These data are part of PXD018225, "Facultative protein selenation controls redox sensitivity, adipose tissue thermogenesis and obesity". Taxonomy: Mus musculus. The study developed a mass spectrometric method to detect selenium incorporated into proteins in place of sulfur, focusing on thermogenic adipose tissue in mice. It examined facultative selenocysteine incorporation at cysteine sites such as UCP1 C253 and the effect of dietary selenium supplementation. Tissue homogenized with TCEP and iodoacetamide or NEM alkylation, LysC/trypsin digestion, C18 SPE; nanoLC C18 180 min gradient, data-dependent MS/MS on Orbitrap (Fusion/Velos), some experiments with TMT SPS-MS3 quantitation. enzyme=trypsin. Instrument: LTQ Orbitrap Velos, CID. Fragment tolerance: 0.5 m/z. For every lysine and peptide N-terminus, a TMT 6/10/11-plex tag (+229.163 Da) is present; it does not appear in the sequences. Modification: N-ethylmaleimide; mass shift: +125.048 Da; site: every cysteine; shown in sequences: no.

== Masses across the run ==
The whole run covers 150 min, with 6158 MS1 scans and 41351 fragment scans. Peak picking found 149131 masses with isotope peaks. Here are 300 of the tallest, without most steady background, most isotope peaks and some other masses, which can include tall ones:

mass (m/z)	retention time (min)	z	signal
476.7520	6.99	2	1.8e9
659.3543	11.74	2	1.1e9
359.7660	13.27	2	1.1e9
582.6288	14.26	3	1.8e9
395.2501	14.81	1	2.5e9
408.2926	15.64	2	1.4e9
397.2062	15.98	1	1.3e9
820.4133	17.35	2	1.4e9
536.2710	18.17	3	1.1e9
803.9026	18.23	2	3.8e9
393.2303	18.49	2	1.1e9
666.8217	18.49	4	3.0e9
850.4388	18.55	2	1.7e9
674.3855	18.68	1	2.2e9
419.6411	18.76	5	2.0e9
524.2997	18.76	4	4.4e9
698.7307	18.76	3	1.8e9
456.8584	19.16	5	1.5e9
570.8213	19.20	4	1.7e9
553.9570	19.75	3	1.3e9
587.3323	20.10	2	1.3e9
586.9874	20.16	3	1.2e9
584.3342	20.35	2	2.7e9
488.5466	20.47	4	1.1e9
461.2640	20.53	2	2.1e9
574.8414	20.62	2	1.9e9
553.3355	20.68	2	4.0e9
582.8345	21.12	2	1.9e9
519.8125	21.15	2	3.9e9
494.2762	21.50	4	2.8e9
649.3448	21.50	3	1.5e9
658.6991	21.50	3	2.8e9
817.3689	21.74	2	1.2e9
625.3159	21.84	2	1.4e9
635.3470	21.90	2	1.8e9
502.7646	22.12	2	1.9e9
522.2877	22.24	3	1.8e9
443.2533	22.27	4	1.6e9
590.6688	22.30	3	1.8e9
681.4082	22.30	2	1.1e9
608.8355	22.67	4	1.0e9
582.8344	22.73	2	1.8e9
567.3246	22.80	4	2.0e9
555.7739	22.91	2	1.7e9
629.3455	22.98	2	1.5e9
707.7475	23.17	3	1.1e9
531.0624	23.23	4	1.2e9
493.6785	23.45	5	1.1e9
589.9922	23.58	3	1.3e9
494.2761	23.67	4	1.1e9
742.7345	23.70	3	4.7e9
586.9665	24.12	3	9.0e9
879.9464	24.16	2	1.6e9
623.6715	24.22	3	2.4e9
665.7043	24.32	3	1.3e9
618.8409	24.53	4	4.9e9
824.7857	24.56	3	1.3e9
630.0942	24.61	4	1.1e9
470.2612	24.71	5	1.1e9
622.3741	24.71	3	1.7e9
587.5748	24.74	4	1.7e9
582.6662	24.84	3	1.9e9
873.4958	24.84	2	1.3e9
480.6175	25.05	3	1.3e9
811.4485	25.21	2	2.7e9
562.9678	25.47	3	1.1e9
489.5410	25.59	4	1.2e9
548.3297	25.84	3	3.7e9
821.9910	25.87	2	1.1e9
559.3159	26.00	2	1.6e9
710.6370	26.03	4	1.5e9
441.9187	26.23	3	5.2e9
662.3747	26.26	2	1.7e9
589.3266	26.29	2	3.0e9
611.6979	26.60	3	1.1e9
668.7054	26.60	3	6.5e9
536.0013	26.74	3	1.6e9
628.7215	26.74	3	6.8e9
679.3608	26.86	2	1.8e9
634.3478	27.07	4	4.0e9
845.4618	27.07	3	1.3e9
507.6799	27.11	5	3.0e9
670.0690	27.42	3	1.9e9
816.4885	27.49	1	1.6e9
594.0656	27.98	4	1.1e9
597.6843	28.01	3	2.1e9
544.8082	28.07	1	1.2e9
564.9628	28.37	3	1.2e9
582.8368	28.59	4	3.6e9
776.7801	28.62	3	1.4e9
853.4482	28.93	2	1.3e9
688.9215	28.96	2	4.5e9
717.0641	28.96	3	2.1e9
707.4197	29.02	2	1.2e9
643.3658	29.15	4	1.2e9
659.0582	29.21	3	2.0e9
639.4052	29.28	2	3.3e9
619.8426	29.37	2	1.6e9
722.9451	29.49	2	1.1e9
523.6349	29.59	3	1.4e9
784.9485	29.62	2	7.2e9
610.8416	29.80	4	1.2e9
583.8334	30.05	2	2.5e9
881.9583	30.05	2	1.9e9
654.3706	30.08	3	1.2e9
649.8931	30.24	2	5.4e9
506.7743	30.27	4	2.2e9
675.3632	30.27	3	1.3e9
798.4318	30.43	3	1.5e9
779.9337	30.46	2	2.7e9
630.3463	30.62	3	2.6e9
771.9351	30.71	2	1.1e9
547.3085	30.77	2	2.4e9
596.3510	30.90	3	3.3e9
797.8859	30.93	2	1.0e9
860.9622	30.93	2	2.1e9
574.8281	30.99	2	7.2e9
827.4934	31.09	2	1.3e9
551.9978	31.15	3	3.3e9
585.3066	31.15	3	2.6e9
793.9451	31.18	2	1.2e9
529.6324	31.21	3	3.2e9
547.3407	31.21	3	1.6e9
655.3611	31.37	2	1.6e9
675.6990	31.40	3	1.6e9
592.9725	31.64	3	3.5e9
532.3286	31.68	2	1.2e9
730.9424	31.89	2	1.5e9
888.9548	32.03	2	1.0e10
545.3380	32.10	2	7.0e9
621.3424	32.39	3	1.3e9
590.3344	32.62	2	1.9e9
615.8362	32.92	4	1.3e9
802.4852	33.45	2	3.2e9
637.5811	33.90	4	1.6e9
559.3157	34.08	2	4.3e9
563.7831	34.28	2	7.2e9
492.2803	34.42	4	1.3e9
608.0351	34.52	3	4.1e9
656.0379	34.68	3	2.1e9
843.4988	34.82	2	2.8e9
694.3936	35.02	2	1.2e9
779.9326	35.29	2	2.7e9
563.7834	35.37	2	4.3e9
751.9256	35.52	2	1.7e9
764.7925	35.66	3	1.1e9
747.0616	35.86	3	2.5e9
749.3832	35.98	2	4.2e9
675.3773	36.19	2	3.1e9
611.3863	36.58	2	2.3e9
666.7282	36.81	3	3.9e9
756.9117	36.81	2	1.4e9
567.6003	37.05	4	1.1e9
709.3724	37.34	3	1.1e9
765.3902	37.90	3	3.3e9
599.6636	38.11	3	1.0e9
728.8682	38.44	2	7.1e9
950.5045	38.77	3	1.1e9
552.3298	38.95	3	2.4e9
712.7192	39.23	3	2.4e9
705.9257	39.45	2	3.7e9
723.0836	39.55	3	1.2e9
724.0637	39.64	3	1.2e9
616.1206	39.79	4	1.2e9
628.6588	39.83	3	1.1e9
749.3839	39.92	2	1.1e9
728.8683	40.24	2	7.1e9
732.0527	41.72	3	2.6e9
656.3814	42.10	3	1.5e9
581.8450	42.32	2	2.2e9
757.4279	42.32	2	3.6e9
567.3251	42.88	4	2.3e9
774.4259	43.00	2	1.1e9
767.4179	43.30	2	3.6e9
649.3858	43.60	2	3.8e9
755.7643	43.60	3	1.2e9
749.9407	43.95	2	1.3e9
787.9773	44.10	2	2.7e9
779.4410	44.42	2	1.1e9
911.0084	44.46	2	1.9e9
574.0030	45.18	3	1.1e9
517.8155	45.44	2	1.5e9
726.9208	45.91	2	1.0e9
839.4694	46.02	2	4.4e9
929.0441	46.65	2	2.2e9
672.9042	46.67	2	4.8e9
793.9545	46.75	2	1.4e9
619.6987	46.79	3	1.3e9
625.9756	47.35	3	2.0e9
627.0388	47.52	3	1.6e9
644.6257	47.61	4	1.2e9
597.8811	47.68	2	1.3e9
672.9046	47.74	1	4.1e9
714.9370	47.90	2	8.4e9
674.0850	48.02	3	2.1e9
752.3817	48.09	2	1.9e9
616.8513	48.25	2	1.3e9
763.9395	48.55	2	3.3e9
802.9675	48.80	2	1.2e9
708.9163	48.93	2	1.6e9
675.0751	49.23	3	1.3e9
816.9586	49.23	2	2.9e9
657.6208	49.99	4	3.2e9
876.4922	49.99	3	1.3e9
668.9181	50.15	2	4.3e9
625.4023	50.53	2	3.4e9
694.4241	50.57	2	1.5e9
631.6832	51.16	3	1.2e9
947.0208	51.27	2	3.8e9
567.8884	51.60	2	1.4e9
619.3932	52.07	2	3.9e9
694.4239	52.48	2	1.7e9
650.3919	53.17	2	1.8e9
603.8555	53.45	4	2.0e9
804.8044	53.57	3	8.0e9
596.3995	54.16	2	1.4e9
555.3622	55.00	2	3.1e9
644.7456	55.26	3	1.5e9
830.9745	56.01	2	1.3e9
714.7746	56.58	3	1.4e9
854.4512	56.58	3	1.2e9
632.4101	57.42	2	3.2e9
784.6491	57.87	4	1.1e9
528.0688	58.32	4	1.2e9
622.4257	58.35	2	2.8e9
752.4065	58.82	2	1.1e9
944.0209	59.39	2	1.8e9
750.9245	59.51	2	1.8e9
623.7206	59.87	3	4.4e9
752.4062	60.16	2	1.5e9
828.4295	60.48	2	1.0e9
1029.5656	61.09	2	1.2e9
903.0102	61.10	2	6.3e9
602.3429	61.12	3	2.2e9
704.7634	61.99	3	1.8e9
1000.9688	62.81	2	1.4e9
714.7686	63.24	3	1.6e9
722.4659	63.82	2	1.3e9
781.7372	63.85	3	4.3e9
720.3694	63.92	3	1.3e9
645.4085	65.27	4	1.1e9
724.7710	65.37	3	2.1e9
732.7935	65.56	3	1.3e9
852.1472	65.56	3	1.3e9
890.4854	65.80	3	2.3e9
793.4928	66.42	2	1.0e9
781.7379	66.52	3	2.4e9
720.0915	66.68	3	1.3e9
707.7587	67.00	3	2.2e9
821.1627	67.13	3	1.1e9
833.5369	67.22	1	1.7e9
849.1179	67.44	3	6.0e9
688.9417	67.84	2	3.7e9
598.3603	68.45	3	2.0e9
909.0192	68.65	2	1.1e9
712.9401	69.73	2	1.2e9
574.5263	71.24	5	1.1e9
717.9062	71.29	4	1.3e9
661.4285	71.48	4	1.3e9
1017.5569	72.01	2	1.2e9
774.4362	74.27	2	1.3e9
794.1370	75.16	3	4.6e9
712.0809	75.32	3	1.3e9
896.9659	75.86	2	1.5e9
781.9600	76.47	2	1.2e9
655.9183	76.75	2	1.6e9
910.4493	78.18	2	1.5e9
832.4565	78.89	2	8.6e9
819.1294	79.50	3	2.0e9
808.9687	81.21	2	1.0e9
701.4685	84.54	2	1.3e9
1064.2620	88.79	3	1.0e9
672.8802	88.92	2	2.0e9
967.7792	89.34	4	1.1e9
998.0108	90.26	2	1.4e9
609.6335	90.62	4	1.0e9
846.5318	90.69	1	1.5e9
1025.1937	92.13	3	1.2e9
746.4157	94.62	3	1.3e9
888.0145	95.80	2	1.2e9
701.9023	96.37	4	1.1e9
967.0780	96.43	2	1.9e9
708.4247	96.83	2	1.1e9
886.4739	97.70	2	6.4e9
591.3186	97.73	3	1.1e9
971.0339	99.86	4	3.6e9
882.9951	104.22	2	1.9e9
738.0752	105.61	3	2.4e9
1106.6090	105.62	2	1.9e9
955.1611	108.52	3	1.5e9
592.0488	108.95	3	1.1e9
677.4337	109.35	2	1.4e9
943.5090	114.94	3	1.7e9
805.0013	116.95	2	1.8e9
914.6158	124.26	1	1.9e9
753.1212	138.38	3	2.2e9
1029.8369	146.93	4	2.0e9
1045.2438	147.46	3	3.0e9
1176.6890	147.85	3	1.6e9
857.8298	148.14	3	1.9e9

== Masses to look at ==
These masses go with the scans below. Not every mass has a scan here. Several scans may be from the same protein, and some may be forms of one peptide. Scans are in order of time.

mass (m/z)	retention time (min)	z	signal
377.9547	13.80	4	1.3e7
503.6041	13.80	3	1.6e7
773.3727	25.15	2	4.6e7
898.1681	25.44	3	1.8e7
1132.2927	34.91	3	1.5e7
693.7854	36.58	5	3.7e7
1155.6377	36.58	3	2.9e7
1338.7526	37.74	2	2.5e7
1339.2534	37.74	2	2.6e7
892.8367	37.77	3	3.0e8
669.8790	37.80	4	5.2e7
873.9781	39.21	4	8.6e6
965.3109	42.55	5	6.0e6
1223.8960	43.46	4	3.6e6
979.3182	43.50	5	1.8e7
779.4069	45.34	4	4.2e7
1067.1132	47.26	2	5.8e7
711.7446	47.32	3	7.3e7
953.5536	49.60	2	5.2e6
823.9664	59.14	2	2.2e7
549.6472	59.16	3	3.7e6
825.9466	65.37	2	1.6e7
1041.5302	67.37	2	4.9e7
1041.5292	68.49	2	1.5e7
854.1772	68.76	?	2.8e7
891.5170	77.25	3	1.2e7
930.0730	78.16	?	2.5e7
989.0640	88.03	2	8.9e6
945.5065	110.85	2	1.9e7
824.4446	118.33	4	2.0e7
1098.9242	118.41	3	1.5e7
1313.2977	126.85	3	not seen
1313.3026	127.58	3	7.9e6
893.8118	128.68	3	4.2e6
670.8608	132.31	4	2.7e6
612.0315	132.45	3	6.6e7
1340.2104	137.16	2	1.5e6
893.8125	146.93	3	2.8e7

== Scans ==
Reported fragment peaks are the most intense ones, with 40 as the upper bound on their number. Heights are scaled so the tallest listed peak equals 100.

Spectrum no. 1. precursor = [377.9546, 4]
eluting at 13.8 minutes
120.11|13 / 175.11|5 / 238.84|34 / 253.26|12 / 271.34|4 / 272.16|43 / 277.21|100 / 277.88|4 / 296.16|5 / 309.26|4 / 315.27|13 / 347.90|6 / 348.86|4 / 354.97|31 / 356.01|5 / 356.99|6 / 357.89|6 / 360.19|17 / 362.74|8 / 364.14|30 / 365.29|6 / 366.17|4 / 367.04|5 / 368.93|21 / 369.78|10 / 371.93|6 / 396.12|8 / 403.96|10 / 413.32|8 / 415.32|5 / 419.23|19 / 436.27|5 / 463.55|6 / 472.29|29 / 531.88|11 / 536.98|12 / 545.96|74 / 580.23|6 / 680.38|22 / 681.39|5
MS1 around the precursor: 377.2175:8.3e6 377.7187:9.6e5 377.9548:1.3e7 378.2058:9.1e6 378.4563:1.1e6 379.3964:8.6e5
Matches:
1. RRGDDGGFFPR (99%)
Fragment annotation: 120.11 = imm(F) | 175.11 = y1+ | 272.16 = y2+ | 277.21 = b5+++ | 315.27 = b7+++ | 357.89 = b4++ | 364.14 = b8+++ | 415.32 = b5++ | 419.23 = y3+ | 472.29 = b7++ | 536.98 = b8-H2O++ | 545.96 = b8++ | 680.38 = y6+ | 681.39 = y6+ isotope

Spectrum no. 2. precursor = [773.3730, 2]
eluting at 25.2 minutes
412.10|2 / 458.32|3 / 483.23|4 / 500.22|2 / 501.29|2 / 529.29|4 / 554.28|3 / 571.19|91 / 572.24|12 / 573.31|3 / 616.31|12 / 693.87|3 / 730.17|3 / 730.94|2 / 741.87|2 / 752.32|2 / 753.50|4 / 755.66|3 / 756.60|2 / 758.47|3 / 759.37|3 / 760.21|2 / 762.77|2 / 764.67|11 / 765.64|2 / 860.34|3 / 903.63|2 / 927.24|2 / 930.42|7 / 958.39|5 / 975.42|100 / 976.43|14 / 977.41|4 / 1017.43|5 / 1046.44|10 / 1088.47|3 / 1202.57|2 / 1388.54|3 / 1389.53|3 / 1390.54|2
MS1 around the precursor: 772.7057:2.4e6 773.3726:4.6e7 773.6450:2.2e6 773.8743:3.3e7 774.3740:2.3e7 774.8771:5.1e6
Matches:
1. NNASPFDAPCR (99%)
Fragment annotation: 458.32 = b2+ | 483.23 = y3-NH3+ | 500.22 = y3+ | 529.29 = b3+ | 554.28 = y4-NH3+ | 571.19 = y4+ | 572.24 = y4+ isotope | 616.31 = b4+ | 764.67 = precursor-H2O++ | 860.34 = b6+ | 930.42 = y7+ | 958.39 = b7-NH3+ | 975.42 = b7+ | 976.43 = b7+ isotope | 1017.43 = y8+ | 1046.44 = b8+ | 1088.47 = y9+ | 1202.57 = y10+

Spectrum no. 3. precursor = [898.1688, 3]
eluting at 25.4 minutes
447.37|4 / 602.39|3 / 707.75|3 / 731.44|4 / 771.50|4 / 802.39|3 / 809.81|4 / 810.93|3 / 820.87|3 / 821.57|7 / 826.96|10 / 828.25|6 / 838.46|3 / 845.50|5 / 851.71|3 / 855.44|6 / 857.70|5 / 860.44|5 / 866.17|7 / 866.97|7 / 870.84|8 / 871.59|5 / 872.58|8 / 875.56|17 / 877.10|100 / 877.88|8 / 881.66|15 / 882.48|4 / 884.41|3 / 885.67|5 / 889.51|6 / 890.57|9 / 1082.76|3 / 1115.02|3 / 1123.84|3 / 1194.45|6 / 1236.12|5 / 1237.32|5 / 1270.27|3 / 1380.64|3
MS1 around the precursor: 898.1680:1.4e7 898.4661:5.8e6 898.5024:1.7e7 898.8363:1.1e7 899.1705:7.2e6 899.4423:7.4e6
Matches:
1. LAQQEKQEQVEM[+15.9949]ESLAK (90%)
Fragment annotation: 447.37 = y2+ | 820.87 = b10++ | 885.67 = b11++ | 1123.84 = b15++

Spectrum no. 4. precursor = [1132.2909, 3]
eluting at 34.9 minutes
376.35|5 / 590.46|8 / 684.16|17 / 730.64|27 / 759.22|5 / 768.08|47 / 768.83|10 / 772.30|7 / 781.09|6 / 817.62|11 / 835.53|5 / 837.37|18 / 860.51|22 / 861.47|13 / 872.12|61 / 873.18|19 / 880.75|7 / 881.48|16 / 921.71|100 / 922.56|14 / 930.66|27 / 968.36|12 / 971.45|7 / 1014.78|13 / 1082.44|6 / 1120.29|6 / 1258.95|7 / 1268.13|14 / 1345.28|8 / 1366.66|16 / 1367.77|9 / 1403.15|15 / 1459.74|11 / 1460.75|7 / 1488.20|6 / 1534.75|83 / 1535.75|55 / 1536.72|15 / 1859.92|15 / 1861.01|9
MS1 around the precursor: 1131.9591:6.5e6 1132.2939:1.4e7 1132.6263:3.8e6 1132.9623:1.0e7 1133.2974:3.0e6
Matches:
1. TKGDTPASAGDTLSVPAPAVQHEDTIK via the M+1 peak (60%)
2. TKGDTPASAGDTLSVPAPAVQ[+0.9840]HEDTIK (20%)
The extra dalton could be deamidation or an isotope peak.
Fragment annotation, assuming the first: 376.35 = y1+ | 590.46 = y3+ | 684.16 = y17+++ or y10++ | 730.64 = b11++ | 768.08 = y12++ | 781.09 = b12++ | 817.62 = y13++ | 837.37 = b13++ | 860.51 = b4+ | 861.47 = b4+ isotope | 872.12 = b14-H2O++ | 880.75 = b14++ | 921.71 = b15-H2O++ | 930.66 = b15++ | 968.36 = y16++ | 971.45 = y6+ | 1014.78 = b17++ | 1082.44 = y7-NH3+ | 1268.13 = y23++ | 1366.66 = y10+ | 1367.77 = y10+ isotope | 1403.15 = b24++ | 1459.74 = b11+ | 1460.75 = b11+ isotope | 1534.75 = y12+ | 1535.75 = y12+ isotope | 1859.92 = b15+ | 1861.01 = b15+ isotope

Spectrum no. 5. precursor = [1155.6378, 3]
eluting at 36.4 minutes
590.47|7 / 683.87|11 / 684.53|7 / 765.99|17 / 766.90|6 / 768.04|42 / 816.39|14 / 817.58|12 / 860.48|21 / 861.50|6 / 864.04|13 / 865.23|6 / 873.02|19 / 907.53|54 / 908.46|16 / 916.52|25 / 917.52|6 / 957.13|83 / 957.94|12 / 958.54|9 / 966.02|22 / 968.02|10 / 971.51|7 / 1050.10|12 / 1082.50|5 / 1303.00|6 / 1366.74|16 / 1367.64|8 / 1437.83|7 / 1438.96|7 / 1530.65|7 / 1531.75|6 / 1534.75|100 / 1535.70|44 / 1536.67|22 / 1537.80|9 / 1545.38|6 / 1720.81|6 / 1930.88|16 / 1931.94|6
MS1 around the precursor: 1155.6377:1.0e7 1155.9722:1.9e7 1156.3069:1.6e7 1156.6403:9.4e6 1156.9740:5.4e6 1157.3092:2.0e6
Matches:
1. TKGDTPASAAGDTLSVPAPAVQHEDTIK (90%)
Fragment annotation: 590.47 = y3+ | 683.87 = y10++ | 765.99 = b12++ | 768.04 = y12++ | 816.39 = b13++ or y5-H2O+ | 860.48 = b4+ | 861.50 = b4+ isotope | 864.04 = b14-H2O++ | 873.02 = b14++ | 907.53 = y25+++ or b15-H2O++ | 916.52 = b15++ | 957.13 = b16-H2O++ | 966.02 = b16++ | 968.02 = y16++ | 971.51 = y6+ | 1050.10 = b18++ | 1082.50 = y7-NH3+ | 1303.00 = y24++ | 1366.74 = y10+ | 1367.64 = y10+ isotope | 1437.83 = y11+ | 1530.65 = b12+ | 1531.75 = b12+ isotope | 1534.75 = y12+ | 1535.70 = y12+ isotope | 1545.38 = b27++ | 1720.81 = y14+ | 1930.88 = b16+ | 1931.94 = b16+ isotope

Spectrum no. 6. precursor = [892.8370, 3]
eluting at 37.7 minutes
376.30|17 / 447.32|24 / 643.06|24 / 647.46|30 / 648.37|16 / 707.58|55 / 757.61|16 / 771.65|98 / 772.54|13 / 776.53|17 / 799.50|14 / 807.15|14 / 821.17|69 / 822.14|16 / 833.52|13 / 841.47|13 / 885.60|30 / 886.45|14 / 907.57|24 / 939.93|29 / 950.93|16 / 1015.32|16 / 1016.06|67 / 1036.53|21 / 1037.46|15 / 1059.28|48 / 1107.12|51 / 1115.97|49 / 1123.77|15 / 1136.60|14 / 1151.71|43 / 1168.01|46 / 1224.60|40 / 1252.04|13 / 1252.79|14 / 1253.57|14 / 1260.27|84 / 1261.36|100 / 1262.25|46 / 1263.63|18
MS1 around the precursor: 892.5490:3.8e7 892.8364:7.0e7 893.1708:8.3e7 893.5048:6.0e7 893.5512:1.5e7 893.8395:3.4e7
Against scan 3, the neutral mass is about 16.00 Da lighter. The peaks in common include that scan's b10++, b11++ and y2+. Shifted by that mass, divided by the ion's charge: that scan's b15++ to 1115.97.
Matches:
1. LAQQEKQEQVEMESLAK (99%)
Fragment annotation: 376.30 = y1+ | 447.32 = y2+ | 643.06 = b7++ | 647.46 = y4+ | 648.37 = y4+ isotope | 707.58 = b8++ | 771.65 = b9++ | 776.53 = y5+ | 799.50 = b5+ | 821.17 = b10++ | 885.60 = b11++ | 907.57 = y6+ | 939.93 = y12++ | 950.93 = b12++ | 1036.53 = y7+ | 1037.46 = y7+ isotope | 1059.28 = b14++ | 1115.97 = b15++ | 1168.01 = y16++ | 1263.63 = y9+

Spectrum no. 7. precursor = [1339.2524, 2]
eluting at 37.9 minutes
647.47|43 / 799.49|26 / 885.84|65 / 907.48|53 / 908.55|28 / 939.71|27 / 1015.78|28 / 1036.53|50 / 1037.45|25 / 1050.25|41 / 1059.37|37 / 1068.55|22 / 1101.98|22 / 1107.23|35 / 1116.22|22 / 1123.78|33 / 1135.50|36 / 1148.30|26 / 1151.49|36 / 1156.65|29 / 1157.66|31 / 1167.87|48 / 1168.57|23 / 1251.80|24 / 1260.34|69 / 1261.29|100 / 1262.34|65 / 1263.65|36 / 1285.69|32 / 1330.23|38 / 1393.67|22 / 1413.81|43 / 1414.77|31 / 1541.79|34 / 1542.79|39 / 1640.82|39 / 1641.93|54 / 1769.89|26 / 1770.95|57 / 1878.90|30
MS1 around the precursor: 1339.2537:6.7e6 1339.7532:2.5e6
Matches:
1. LAQQEKQEQVEMESLAK via the M+1 peak (90%)
2. LAQQEKQ[+0.9840]EQVEMESLAK (5%)
The extra dalton could be deamidation or an isotope peak.
Fragment annotation, assuming the first: 647.47 = y4+ | 799.49 = b5+ | 907.48 = y6+ | 908.55 = y6+ isotope | 939.71 = y12++ | 1015.78 = b13++ | 1036.53 = y7+ | 1037.45 = y7+ isotope | 1068.55 = y14++ | 1135.50 = y8+ | 1156.65 = b6+ | 1167.87 = y16++ | 1263.65 = y9+ | 1413.81 = b8+ | 1414.77 = b8+ isotope | 1541.79 = b9+ | 1542.79 = b9+ isotope | 1640.82 = b10+ | 1769.89 = b11+

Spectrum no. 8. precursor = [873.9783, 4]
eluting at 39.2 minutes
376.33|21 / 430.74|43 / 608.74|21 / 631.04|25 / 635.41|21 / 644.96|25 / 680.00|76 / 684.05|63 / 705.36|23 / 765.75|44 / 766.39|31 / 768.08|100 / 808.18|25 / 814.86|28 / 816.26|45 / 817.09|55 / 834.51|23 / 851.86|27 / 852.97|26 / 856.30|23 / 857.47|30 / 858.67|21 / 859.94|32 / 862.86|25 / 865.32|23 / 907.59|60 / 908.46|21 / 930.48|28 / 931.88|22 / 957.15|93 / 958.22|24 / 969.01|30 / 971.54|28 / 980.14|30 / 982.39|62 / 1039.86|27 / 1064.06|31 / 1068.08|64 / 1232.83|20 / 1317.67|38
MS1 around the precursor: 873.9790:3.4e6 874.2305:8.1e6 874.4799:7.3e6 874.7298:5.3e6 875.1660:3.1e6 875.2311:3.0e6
Against scan 5, the neutral mass is about 27.99 Da heavier. The peaks in common include scan 5's b12++, y6+, y10++ and y12++. Shifted by that mass, divided by the ion's charge: that scan's b16++ to 980.14, b18++ to 1064.06, y16++ to 982.39.
Matches:
1. TKGDTPASAAGDTLS[+27.9949]VPAPAVQHEDTIK (80%)
2. TKGDTPASAAGDT[+27.9949]LSVPAPAVQHEDTIK (5%)
Positional isomers that this scan does not fully resolve.
Fragment annotation, assuming the first: 376.33 = y1+ | 430.74 = b4++ | 608.74 = b8++ | 635.41 = y9++ or b9-H2O++ | 680.00 = b10++ | 684.05 = y10++ | 705.36 = y4+ | 766.39 = b12++ | 768.08 = y12++ | 834.51 = y5+ | 930.48 = b15++ or b24+++ | 931.88 = y15++ | 971.54 = y6+ | 980.14 = b16++ | 982.39 = y16++ | 1039.86 = y17++ | 1064.06 = b18++ | 1068.08 = y18++ | 1317.67 = y24++

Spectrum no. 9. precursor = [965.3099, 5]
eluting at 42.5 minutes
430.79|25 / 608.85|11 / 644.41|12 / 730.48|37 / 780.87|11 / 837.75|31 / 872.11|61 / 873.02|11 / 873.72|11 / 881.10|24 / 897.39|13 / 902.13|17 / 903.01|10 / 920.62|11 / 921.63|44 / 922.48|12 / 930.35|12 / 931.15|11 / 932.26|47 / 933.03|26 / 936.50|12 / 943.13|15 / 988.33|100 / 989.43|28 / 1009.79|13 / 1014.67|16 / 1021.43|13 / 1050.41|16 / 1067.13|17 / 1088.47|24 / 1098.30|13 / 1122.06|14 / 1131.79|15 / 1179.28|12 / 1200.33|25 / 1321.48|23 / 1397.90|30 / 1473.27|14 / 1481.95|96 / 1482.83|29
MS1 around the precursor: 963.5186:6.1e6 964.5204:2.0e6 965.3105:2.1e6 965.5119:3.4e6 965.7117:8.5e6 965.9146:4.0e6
Matches:
1. TKGDTPASAGDTLSVPAPAVQHEDTIKTECPNTNEGK via the M+1 peak (85%)
Fragment annotation: 430.79 = b4++ | 608.85 = b8++ or y8++ | 644.41 = b9++ | 730.48 = b11++ | 780.87 = b12++ | 837.75 = b13++ | 881.10 = b14++ | 897.39 = b23+++ | 932.26 = y20+++ | 988.33 = y7+ or y22+++ | 1009.79 = y13++ | 1014.67 = b17++ | 1021.43 = y23+++ | 1050.41 = y24+++ | 1067.13 = y14++ | 1131.79 = y15++ | 1179.28 = y28+++ | 1200.33 = y16++ | 1321.48 = y33+++ | 1397.90 = y20++ | 1481.95 = y22++

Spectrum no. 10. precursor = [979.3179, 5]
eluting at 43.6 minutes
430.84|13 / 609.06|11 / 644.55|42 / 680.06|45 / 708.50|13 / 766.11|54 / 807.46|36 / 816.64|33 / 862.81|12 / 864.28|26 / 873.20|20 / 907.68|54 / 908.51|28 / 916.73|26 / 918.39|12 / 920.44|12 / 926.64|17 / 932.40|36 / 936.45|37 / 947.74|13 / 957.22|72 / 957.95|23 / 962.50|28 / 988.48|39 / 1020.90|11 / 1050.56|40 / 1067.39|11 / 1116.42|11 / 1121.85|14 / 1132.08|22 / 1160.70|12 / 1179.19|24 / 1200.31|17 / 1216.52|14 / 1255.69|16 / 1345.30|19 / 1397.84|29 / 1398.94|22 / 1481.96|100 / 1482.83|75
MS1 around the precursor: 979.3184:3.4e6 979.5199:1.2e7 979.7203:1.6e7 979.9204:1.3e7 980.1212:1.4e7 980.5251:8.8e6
Relative to scan 5, the neutral mass is about 1427.66 Da heavier. Recurring here: that scan's b12++, b14++ and b15++. Moved by the same mass, divided by the ion's charge: scan 5's y12++ to 1481.96 (y22++ here).
Matches:
1. TKGDTPASAAGDTLSVPAPAVQHEDTIKTECPNTNEGK (90%)
Fragment annotation: 430.84 = b4++ | 609.06 = b8++ or y8++ | 644.55 = b9++ | 680.06 = b10++ | 708.50 = b11++ | 766.11 = b12++ | 816.64 = b13++ | 873.20 = b14++ | 916.73 = b15++ | 932.40 = y20+++ | 988.48 = y7+ | 1050.56 = y24+++ or b18++ | 1067.39 = y14++ | 1121.85 = y26+++ | 1179.19 = y28+++ | 1200.31 = y16++ | 1216.52 = y8+ | 1255.69 = y31+++ | 1397.84 = y20++ or b11-H2O+ | 1481.96 = y22++

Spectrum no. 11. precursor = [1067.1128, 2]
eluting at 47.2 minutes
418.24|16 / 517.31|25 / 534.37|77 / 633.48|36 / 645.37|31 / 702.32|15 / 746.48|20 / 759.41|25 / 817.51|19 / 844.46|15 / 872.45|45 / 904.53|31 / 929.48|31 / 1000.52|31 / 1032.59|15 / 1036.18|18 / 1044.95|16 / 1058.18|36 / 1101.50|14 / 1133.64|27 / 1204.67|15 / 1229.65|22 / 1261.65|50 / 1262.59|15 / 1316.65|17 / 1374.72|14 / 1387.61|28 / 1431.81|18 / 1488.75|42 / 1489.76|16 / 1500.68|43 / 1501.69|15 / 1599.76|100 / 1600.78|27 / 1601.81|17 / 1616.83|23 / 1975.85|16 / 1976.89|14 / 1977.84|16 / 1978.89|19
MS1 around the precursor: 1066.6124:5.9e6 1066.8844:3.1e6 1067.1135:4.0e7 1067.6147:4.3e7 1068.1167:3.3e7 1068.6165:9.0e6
Matches:
1. GMVQGGLGATQSALVGTK (99%)
Fragment annotation: 418.24 = b2+ | 517.31 = b3+ | 534.37 = y3+ | 633.48 = y4+ | 645.37 = b4+ | 702.32 = b5+ | 746.48 = y5+ | 759.41 = b6+ | 817.51 = y6+ | 844.46 = a7+ | 872.45 = b7+ | 904.53 = y7+ | 929.48 = b8+ | 1000.52 = b9+ | 1032.59 = y8+ | 1058.18 = precursor-H2O++ | 1101.50 = b10+ | 1133.64 = y9+ | 1204.67 = y10+ | 1229.65 = b11+ | 1261.65 = y11+ | 1262.59 = y11+ isotope | 1316.65 = b12+ | 1374.72 = y12+ | 1387.61 = b13+ | 1431.81 = y13+ | 1488.75 = y14+ | 1489.76 = y14+ isotope | 1500.68 = b14+ | 1501.69 = b14+ isotope | 1599.76 = b15+ | 1600.78 = b15+ isotope | 1616.83 = y15+

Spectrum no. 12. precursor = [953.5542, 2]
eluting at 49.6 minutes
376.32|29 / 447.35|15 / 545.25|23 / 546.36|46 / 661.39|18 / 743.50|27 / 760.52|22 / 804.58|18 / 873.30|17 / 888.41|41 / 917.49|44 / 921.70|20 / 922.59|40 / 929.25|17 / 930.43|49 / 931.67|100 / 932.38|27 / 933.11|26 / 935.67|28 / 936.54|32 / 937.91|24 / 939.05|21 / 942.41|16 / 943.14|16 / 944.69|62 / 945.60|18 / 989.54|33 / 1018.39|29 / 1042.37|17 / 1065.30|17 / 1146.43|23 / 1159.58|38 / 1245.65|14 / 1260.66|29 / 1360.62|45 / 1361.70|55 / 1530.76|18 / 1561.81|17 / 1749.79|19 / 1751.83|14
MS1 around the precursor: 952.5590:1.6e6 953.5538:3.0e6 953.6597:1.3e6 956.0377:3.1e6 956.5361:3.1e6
Matches:
1. DTVTTGLTGAVN[+0.9840]VAK (99%)
Fragment annotation: 376.32 = y1+ | 447.35 = y2+ | 545.25 = b3+ | 546.36 = y3+ | 661.39 = y4+ | 743.50 = y5-NH3+ | 760.52 = y5+ | 804.58 = b6+ | 888.41 = y7+ | 917.49 = b7+ | 944.69 = precursor-H2O++ | 989.54 = y8+ | 1018.39 = b8+ | 1146.43 = b10+ | 1159.58 = y10+ | 1245.65 = b11+ | 1260.66 = y11+ | 1360.62 = b12+ | 1361.70 = y12+ | 1530.76 = b14+ | 1561.81 = y14+

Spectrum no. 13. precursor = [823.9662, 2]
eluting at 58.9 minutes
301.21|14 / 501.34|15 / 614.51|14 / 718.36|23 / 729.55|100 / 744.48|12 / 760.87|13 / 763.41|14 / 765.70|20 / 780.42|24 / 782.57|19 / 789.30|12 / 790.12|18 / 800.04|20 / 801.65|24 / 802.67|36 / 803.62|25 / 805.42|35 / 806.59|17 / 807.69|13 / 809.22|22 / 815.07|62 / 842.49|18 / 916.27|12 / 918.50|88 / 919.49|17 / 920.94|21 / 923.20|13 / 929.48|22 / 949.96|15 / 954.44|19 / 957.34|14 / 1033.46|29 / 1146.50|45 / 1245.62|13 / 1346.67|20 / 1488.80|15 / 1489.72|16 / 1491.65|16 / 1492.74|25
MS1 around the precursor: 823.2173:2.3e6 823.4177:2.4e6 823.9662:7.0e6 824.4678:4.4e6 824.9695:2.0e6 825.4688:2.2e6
Matches:
1. ATVLDLSCNK (99%)
Fragment annotation: 301.21 = b1+ | 501.34 = b3+ | 614.51 = b4+ or y8-H2O++ | 718.36 = y3+ | 729.55 = b5+ | 805.42 = y4+ | 806.59 = y4+ isotope | 815.07 = precursor-H2O++ | 842.49 = b6+ | 918.50 = y5+ | 919.49 = y5+ isotope | 929.48 = b7+ | 1033.46 = y6+ | 1146.50 = y7+ | 1245.62 = y8+ | 1346.67 = y9+

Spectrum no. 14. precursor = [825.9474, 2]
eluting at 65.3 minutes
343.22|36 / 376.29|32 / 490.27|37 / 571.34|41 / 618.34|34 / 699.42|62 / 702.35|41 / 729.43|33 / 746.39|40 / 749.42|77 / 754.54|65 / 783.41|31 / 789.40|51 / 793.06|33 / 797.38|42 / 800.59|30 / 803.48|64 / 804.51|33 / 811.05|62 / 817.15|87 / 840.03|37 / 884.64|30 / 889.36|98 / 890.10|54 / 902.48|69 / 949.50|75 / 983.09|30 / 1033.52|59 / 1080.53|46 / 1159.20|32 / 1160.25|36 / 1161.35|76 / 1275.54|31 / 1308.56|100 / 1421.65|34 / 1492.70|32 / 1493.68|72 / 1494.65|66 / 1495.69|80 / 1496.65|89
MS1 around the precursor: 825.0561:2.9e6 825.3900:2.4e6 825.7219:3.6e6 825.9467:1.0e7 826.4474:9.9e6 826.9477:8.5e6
Matches:
1. LCMSLMQNK (99%)
Fragment annotation: 343.22 = b1+ | 376.29 = y1+ | 490.27 = y2+ | 571.34 = b2+ | 618.34 = y3+ | 702.35 = b3+ | 749.42 = y4+ | 789.40 = b4+ | 817.15 = precursor-H2O++ | 902.48 = b5+ | 949.50 = y6+ | 1033.52 = b6+ | 1080.53 = y7+ | 1275.54 = b8+ | 1308.56 = y8+

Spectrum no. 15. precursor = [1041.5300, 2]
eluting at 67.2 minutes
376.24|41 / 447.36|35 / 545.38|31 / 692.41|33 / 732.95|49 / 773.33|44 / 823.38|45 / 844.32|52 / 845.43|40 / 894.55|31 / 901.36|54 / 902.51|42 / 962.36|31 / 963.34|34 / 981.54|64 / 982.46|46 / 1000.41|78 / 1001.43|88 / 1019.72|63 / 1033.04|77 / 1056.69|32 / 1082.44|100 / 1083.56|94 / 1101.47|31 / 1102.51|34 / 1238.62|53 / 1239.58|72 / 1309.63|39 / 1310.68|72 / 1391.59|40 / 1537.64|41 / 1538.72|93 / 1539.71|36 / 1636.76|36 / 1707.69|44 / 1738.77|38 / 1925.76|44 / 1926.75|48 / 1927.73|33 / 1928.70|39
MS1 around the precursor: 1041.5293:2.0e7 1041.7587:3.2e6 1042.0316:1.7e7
Matches:
1. DTVCAGVTSAMNMAK (99%)
Fragment annotation: 376.24 = y1+ | 447.36 = y2+ | 545.38 = b3+ | 692.41 = y4+ | 773.33 = b4+ | 823.38 = y5+ | 844.32 = b5+ | 894.55 = y6+ | 901.36 = b6+ | 981.54 = y7+ | 982.46 = y7+ isotope | 1000.41 = b7+ | 1082.44 = y8+ | 1101.47 = b8+ | 1238.62 = y10+ | 1309.63 = y11+ | 1537.64 = y12+ | 1636.76 = y13+

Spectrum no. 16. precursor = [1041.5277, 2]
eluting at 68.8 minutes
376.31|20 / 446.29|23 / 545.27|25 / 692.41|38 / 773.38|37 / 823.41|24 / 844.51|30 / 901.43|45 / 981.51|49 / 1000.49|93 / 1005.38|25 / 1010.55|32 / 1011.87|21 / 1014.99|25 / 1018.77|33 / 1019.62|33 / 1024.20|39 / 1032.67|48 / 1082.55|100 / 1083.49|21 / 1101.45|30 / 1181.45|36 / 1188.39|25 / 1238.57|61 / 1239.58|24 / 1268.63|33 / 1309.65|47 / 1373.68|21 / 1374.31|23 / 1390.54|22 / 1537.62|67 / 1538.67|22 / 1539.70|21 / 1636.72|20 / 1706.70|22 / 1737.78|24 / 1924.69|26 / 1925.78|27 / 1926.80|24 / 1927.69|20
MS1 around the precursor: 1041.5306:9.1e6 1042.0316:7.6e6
Same precursor as scan 15, but 2 min later. Shared peaks include scan 15's y4+, y5+, y7+, y8+, y10+, y11+, y12+ and y13+.
Matches:
1. DTVCAGVTSAMNMAK (99%)
Fragment annotation: 376.31 = y1+ | 446.29 = b2+ | 545.27 = b3+ | 692.41 = y4+ | 773.38 = b4+ | 823.41 = y5+ | 844.51 = b5+ | 901.43 = b6+ | 981.51 = y7+ | 1000.49 = b7+ | 1032.67 = precursor-H2O++ | 1082.55 = y8+ | 1101.45 = b8+ | 1181.45 = y9+ | 1238.57 = y10+ | 1239.58 = y10+ isotope | 1309.65 = y11+ | 1390.54 = b11+ | 1537.62 = y12+ | 1538.67 = y12+ isotope | 1636.72 = y13+ | 1706.70 = b14+ | 1737.78 = y14+

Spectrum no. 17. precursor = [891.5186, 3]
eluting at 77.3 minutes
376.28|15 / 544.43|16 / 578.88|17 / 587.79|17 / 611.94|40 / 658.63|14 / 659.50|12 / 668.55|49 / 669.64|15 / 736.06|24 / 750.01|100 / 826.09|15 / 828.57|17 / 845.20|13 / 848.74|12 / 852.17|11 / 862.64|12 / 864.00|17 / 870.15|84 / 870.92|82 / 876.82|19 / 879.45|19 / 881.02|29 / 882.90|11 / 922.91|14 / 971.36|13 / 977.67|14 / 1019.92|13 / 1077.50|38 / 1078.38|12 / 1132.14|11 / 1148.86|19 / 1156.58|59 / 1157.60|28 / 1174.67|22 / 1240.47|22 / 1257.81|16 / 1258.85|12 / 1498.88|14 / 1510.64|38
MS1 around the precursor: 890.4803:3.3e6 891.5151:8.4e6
Matches:
1. QLKPPAELYPED[-18.0106]INTFK (45%)
2. QLKPPAELYPEDINT[-18.0106]FK (25%)
3. QLKPPAELYPE[-18.0106]DINTFK (15%)
Positional isomers that this scan does not fully resolve.
Fragment annotation, assuming the first: 376.28 = y1+ | 578.88 = y8-H2O++ | 587.79 = y8++ | 611.94 = b7++ | 668.55 = b8++ | 750.01 = b9++ | 826.09 = y12++ | 828.57 = b3+ | 922.91 = y14++ | 1077.50 = y7+ | 1078.38 = y7+ isotope | 1174.67 = y8+ | 1498.88 = b9+

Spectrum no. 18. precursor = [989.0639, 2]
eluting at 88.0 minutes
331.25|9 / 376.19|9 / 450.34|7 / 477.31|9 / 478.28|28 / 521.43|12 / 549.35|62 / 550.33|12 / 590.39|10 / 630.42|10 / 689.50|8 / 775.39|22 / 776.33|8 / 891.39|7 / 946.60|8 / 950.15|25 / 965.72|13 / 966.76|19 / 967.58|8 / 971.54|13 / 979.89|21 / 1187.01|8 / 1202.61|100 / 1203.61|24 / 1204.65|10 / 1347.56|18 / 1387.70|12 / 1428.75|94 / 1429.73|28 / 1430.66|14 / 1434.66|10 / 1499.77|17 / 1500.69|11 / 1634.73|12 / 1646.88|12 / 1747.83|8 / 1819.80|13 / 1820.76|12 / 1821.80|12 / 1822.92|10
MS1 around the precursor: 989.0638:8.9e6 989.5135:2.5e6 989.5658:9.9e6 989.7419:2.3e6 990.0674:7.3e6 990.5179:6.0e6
Matches:
1. TFAPEE[-18.0106]ISAMVLTK (55%)
2. TFAPEEIS[-18.0106]AMVLTK (30%)
Positional isomers that this scan does not fully resolve.
Fragment annotation, assuming the first: 331.25 = b1+ | 376.19 = y1+ | 450.34 = a2+ | 477.31 = y2+ | 478.28 = b2+ | 521.43 = a3+ | 549.35 = b3+ | 550.33 = b3+ isotope | 590.39 = y3+ | 689.50 = y4+ | 775.39 = b5+ | 776.33 = b5+ isotope | 891.39 = y6+ | 971.54 = a7+ | 979.89 = precursor-H2O++ | 1202.61 = y9+ | 1203.61 = y9+ isotope | 1387.70 = b11+ | 1428.75 = y11+ | 1429.73 = y11+ isotope | 1499.77 = y12+ | 1646.88 = y13+

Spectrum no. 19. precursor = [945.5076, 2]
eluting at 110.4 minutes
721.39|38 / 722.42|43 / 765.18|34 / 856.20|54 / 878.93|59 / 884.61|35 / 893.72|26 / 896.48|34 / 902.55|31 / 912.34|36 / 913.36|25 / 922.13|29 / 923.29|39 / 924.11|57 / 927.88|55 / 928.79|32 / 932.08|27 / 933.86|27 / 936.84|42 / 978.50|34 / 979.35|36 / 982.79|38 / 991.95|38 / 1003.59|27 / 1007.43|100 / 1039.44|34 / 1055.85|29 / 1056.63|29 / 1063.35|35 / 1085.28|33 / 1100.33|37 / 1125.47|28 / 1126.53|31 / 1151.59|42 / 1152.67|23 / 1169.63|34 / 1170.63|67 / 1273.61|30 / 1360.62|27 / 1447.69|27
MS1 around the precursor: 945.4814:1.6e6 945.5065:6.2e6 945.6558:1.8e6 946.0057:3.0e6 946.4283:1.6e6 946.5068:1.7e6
Matches:
1. TLSSFFGSLPGFSSAR (90%)
Fragment annotation: 721.39 = y7+ | 912.34 = b6+ | 913.36 = b6+ isotope | 936.84 = precursor-H2O++ | 978.50 = y10+ | 1056.63 = b8+ | 1125.47 = y11+ | 1151.59 = b9-H2O+ | 1152.67 = b9-H2O+ isotope | 1169.63 = b9+

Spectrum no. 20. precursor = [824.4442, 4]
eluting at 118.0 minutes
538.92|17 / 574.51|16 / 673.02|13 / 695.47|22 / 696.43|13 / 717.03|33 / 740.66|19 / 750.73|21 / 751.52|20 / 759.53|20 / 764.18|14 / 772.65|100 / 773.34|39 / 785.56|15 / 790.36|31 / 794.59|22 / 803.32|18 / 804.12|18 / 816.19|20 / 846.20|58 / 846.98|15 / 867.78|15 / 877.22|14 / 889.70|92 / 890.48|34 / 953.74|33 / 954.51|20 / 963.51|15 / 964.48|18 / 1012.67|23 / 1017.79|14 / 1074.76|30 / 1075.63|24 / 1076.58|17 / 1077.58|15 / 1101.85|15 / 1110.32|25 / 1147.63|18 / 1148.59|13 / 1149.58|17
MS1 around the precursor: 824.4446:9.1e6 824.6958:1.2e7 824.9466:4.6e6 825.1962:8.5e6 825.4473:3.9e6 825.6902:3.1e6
Matches:
1. FLVENMLANQQSFPSEEIDLDRIK (90%)
Fragment annotation: 717.03 = y16+++ | 740.66 = y17+++ | 772.65 = y11++ | 846.20 = y12++ | 889.70 = y13++ | 953.74 = y14++ | 963.51 = b6+ | 1017.79 = y15++ | 1074.76 = y16++ | 1110.32 = y17++ | 1147.63 = b8+ | 1148.59 = b8+ isotope

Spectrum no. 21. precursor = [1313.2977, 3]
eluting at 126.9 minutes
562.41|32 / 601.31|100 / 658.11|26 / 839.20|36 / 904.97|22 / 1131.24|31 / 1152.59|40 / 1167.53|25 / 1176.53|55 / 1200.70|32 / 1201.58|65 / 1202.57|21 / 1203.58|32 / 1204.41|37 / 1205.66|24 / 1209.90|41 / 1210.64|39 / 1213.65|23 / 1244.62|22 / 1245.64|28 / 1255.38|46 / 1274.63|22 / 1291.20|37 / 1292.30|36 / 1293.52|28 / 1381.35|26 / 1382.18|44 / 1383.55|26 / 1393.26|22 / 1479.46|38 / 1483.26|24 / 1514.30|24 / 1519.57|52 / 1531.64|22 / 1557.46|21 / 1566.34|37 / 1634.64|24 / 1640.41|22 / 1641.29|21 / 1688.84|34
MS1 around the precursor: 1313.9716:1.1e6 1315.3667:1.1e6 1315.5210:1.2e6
Matches:
1. SEPDKADPFSFEGPEIVDCDGCTIDWK (90%)
Fragment annotation: 562.41 = y2+ | 601.31 = b7++ | 658.11 = b4+ | 904.97 = b12++ | 1152.59 = b17++ | 1176.53 = y7+ | 1201.58 = b7+ | 1202.57 = b7+ isotope | 1203.58 = y17++ | 1209.90 = b18++ | 1274.63 = y8-NH3+ | 1381.35 = b20++ | 1519.57 = y9+ | 1634.64 = y10+ | 1688.84 = b25++

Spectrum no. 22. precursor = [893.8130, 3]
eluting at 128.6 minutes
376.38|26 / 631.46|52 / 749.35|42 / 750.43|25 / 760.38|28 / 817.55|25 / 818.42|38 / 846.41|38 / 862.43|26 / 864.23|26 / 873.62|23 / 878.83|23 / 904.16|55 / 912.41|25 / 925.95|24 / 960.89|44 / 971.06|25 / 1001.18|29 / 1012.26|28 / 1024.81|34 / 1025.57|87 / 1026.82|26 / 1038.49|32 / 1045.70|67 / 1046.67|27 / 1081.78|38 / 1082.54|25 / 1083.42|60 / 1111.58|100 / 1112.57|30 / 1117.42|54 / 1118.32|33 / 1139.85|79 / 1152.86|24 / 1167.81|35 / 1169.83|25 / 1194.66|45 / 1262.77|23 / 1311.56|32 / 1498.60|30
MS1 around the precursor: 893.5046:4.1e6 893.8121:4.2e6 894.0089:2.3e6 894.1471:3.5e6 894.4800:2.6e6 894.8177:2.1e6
Matches:
1. LLSYASYCIEHGDLELAAK (99%)
Fragment annotation: 376.38 = y1+ | 631.46 = y4+ | 749.35 = b10++ | 760.38 = y5+ | 846.41 = b12++ | 864.23 = b6+ | 873.62 = y6+ | 904.16 = b13++ | 960.89 = b14++ | 1024.81 = b15++ | 1045.70 = y8+ | 1046.67 = y8+ isotope | 1081.78 = b16++ | 1117.42 = b17++ | 1152.86 = b18++ | 1311.56 = y10+

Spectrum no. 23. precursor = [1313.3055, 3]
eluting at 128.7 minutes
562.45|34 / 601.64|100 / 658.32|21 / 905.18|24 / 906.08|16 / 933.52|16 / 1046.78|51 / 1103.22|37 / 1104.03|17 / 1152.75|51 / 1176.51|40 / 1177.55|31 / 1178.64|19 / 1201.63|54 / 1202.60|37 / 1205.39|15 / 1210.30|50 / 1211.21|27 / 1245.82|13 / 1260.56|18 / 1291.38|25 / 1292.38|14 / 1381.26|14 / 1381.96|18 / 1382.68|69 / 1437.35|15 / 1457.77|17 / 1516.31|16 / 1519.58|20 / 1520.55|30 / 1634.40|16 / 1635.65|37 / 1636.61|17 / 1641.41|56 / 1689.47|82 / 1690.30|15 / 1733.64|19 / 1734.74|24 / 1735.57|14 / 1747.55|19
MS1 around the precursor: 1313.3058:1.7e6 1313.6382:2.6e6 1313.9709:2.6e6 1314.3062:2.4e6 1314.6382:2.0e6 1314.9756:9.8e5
Same precursor as scan 21, but 2 min later. Recurring here: scan 21's b7++, b12++, b17++, b18++, y2+, y7+, y9+ and y10+.
Matches:
1. SEPDKADPFSFEGPEIVDCDGCTIDWK (90%)
Fragment annotation: 562.45 = y2+ | 601.64 = b7++ | 658.32 = b4+ | 905.18 = b12++ | 933.52 = b13++ | 1046.78 = b15++ | 1103.22 = b16++ | 1152.75 = b17++ | 1176.51 = y7+ | 1177.55 = y7+ isotope | 1201.63 = b7+ | 1202.60 = b7+ isotope | 1210.30 = b18++ | 1291.38 = y8+ | 1292.38 = y8+ isotope | 1381.96 = b20++ | 1519.58 = y9+ | 1634.40 = y10+ | 1733.64 = y11+ | 1734.74 = y11+ isotope

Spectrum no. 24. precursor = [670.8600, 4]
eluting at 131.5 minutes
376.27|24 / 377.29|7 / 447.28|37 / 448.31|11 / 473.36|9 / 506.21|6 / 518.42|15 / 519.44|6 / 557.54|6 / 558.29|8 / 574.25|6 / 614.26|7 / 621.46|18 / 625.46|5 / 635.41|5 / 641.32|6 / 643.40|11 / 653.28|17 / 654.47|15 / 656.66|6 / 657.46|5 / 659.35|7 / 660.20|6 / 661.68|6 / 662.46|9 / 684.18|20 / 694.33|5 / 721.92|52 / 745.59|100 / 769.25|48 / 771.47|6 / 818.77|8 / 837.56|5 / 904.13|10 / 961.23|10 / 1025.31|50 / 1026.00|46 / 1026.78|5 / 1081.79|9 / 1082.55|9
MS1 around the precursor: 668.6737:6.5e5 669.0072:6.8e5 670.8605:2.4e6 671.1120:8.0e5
Matches:
1. LLSYASYCIEHGDLELAAK via the M+1 peak (55%)
Fragment annotation: 376.27 = y1+ | 377.29 = y1+ isotope | 447.28 = y2+ | 448.31 = y2+ isotope | 518.42 = y3+ | 519.44 = y3+ isotope | 656.66 = y10++ | 837.56 = b12-H2O++ | 904.13 = b13++ | 1025.31 = b15++ | 1081.79 = b16++

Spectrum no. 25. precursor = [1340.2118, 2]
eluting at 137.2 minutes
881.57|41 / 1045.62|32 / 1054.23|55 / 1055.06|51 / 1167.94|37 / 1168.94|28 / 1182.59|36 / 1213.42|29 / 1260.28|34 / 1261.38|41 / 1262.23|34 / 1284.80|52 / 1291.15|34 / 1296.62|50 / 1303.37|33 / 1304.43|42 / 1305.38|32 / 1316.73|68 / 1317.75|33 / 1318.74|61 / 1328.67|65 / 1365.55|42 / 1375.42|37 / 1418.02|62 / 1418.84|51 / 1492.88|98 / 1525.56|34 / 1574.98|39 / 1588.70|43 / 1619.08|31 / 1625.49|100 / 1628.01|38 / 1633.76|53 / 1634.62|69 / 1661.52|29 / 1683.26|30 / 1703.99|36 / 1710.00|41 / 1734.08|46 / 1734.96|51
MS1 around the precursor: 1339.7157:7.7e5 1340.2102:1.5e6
Matches:
1. LLSYASYCIEHGDLELAAK (60%)
Fragment annotation: 1045.62 = y8+ | 1182.59 = y9+ | 1634.62 = b11+

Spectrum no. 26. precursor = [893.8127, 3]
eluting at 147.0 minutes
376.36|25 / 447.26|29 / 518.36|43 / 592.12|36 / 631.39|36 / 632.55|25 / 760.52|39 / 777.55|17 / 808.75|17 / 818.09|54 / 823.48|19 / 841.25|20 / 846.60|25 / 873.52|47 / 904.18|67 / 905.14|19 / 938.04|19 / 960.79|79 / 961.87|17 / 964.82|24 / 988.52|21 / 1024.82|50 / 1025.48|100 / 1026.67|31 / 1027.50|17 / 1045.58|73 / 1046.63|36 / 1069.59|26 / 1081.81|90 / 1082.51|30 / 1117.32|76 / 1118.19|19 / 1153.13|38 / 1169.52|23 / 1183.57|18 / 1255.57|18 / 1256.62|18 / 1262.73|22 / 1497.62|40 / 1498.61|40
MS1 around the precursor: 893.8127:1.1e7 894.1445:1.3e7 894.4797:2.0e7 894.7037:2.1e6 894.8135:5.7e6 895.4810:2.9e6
The same precursor as scan 22, but 18 min later. Recurring here: scan 22's b14++, b16++, b17++, y1+, y4+, y5+, y6+ and y8+.
Matches:
1. LLSYASYCIEHGDLELAAK (99%)
Fragment annotation: 376.36 = y1+ | 447.26 = y2+ | 518.36 = y3+ | 592.12 = y9++ | 631.39 = y4+ | 760.52 = y5+ | 777.55 = b5+ | 818.09 = b11++ | 846.60 = b12++ | 873.52 = y6+ | 904.18 = b13++ | 960.79 = b14++ | 988.52 = y7+ | 1025.48 = b15++ | 1045.58 = y8+ | 1046.63 = y8+ isotope | 1081.81 = b16++ | 1117.32 = b17++ | 1169.52 = y18++ | 1255.57 = b8+ | 1497.62 = b10+ | 1498.61 = b10+ isotope

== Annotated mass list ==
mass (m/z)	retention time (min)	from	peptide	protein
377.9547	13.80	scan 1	RRGDDGGFFPR	Tm9sf1
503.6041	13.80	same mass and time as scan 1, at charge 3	RRGDDGGFFPR	Tm9sf1
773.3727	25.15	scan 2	NNASPFDAPCR	Tm9sf1
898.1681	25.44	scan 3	LAQQEKQEQVEM[+15.9949]ESLAK	Immt
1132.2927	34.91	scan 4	TKGDTPASAGDTLSVPAPAVQHEDTIK via the M+1 peak (uncertain)	a variant or close relative of Immt
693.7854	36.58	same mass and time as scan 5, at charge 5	TKGDTPASAAGDTLSVPAPAVQHEDTIK	a variant or close relative of Immt
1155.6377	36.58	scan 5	TKGDTPASAAGDTLSVPAPAVQHEDTIK	a variant or close relative of Immt
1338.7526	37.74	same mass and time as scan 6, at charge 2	LAQQEKQEQVEMESLAK	Immt
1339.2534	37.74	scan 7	LAQQEKQEQVEMESLAK via the M+1 peak	Immt
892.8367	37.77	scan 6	LAQQEKQEQVEMESLAK	Immt
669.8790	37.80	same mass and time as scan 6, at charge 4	LAQQEKQEQVEMESLAK	Immt
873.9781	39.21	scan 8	TKGDTPASAAGDTLS[+27.9949]VPAPAVQHEDTIK (site uncertain)	a variant or close relative of Immt
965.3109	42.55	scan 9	TKGDTPASAGDTLSVPAPAVQHEDTIKTECPNTNEGK via the M+1 peak	a variant or close relative of Immt
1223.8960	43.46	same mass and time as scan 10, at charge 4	TKGDTPASAAGDTLSVPAPAVQHEDTIKTECPNTNEGK	a variant or close relative of Immt
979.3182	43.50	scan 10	TKGDTPASAAGDTLSVPAPAVQHEDTIKTECPNTNEGK	a variant or close relative of Immt
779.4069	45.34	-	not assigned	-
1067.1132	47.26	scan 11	GMVQGGLGATQSALVGTK	Plin4
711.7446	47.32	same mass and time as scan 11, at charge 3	GMVQGGLGATQSALVGTK	Plin4
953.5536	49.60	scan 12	DTVTTGLTGAVN[+0.9840]VAK	Plin4
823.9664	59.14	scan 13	ATVLDLSCNK	Lrrc59
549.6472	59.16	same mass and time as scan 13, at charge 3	ATVLDLSCNK	Lrrc59
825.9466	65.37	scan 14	LCMSLMQNK	Psmd1
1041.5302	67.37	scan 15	DTVCAGVTSAMNMAK	Plin4
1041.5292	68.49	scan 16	DTVCAGVTSAMNMAK	Plin4
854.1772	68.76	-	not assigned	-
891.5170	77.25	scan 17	QLKPPAELYPED[-18.0106]INTFK (site uncertain)	Immt
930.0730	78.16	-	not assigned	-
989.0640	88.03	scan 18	TFAPEE[-18.0106]ISAMVLTK (site uncertain)	Hspa5
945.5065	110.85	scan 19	TLSSFFGSLPGFSSAR	Plin4
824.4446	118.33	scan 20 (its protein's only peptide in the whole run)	FLVENMLANQQSFPSEEIDLDRIK	Rab32 (rests on one peptide)
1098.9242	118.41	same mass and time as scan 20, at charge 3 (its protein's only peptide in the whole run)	FLVENMLANQQSFPSEEIDLDRIK	Rab32 (rests on one peptide)
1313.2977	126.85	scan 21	SEPDKADPFSFEGPEIVDCDGCTIDWK	Nap1l4
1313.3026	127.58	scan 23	SEPDKADPFSFEGPEIVDCDGCTIDWK	Nap1l4
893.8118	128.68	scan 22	LLSYASYCIEHGDLELAAK	Immt
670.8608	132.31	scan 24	LLSYASYCIEHGDLELAAK via the M+1 peak (uncertain)	Immt, if the peptide is right
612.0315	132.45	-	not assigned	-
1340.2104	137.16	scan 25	LLSYASYCIEHGDLELAAK (uncertain)	Immt, if the peptide is right
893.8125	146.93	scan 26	LLSYASYCIEHGDLELAAK	Immt

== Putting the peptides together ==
- Scans 1 and 2: 2 peptides of Transmembrane 9 superfamily member 1 (Tm9sf1, Q9DBU0). These scans cover residues 220-230 and 436-446 of its 606 residues.
- Scans 3, 4, 5, 6, 7, 8, 9, 10, 17, 22 and 26: 7 peptides of MICOS complex subunit Mic60 (Immt, Q8CAQ8) or of its close relatives. Scans 24 and 25 may belong here too.
- Scans 11, 12, 15, 16 and 19: 4 peptides of Perilipin-4 (Plin4, O88492). These scans cover residues 18-33, 114-131, 231-245 and 1045-1059 of its 1403 residues.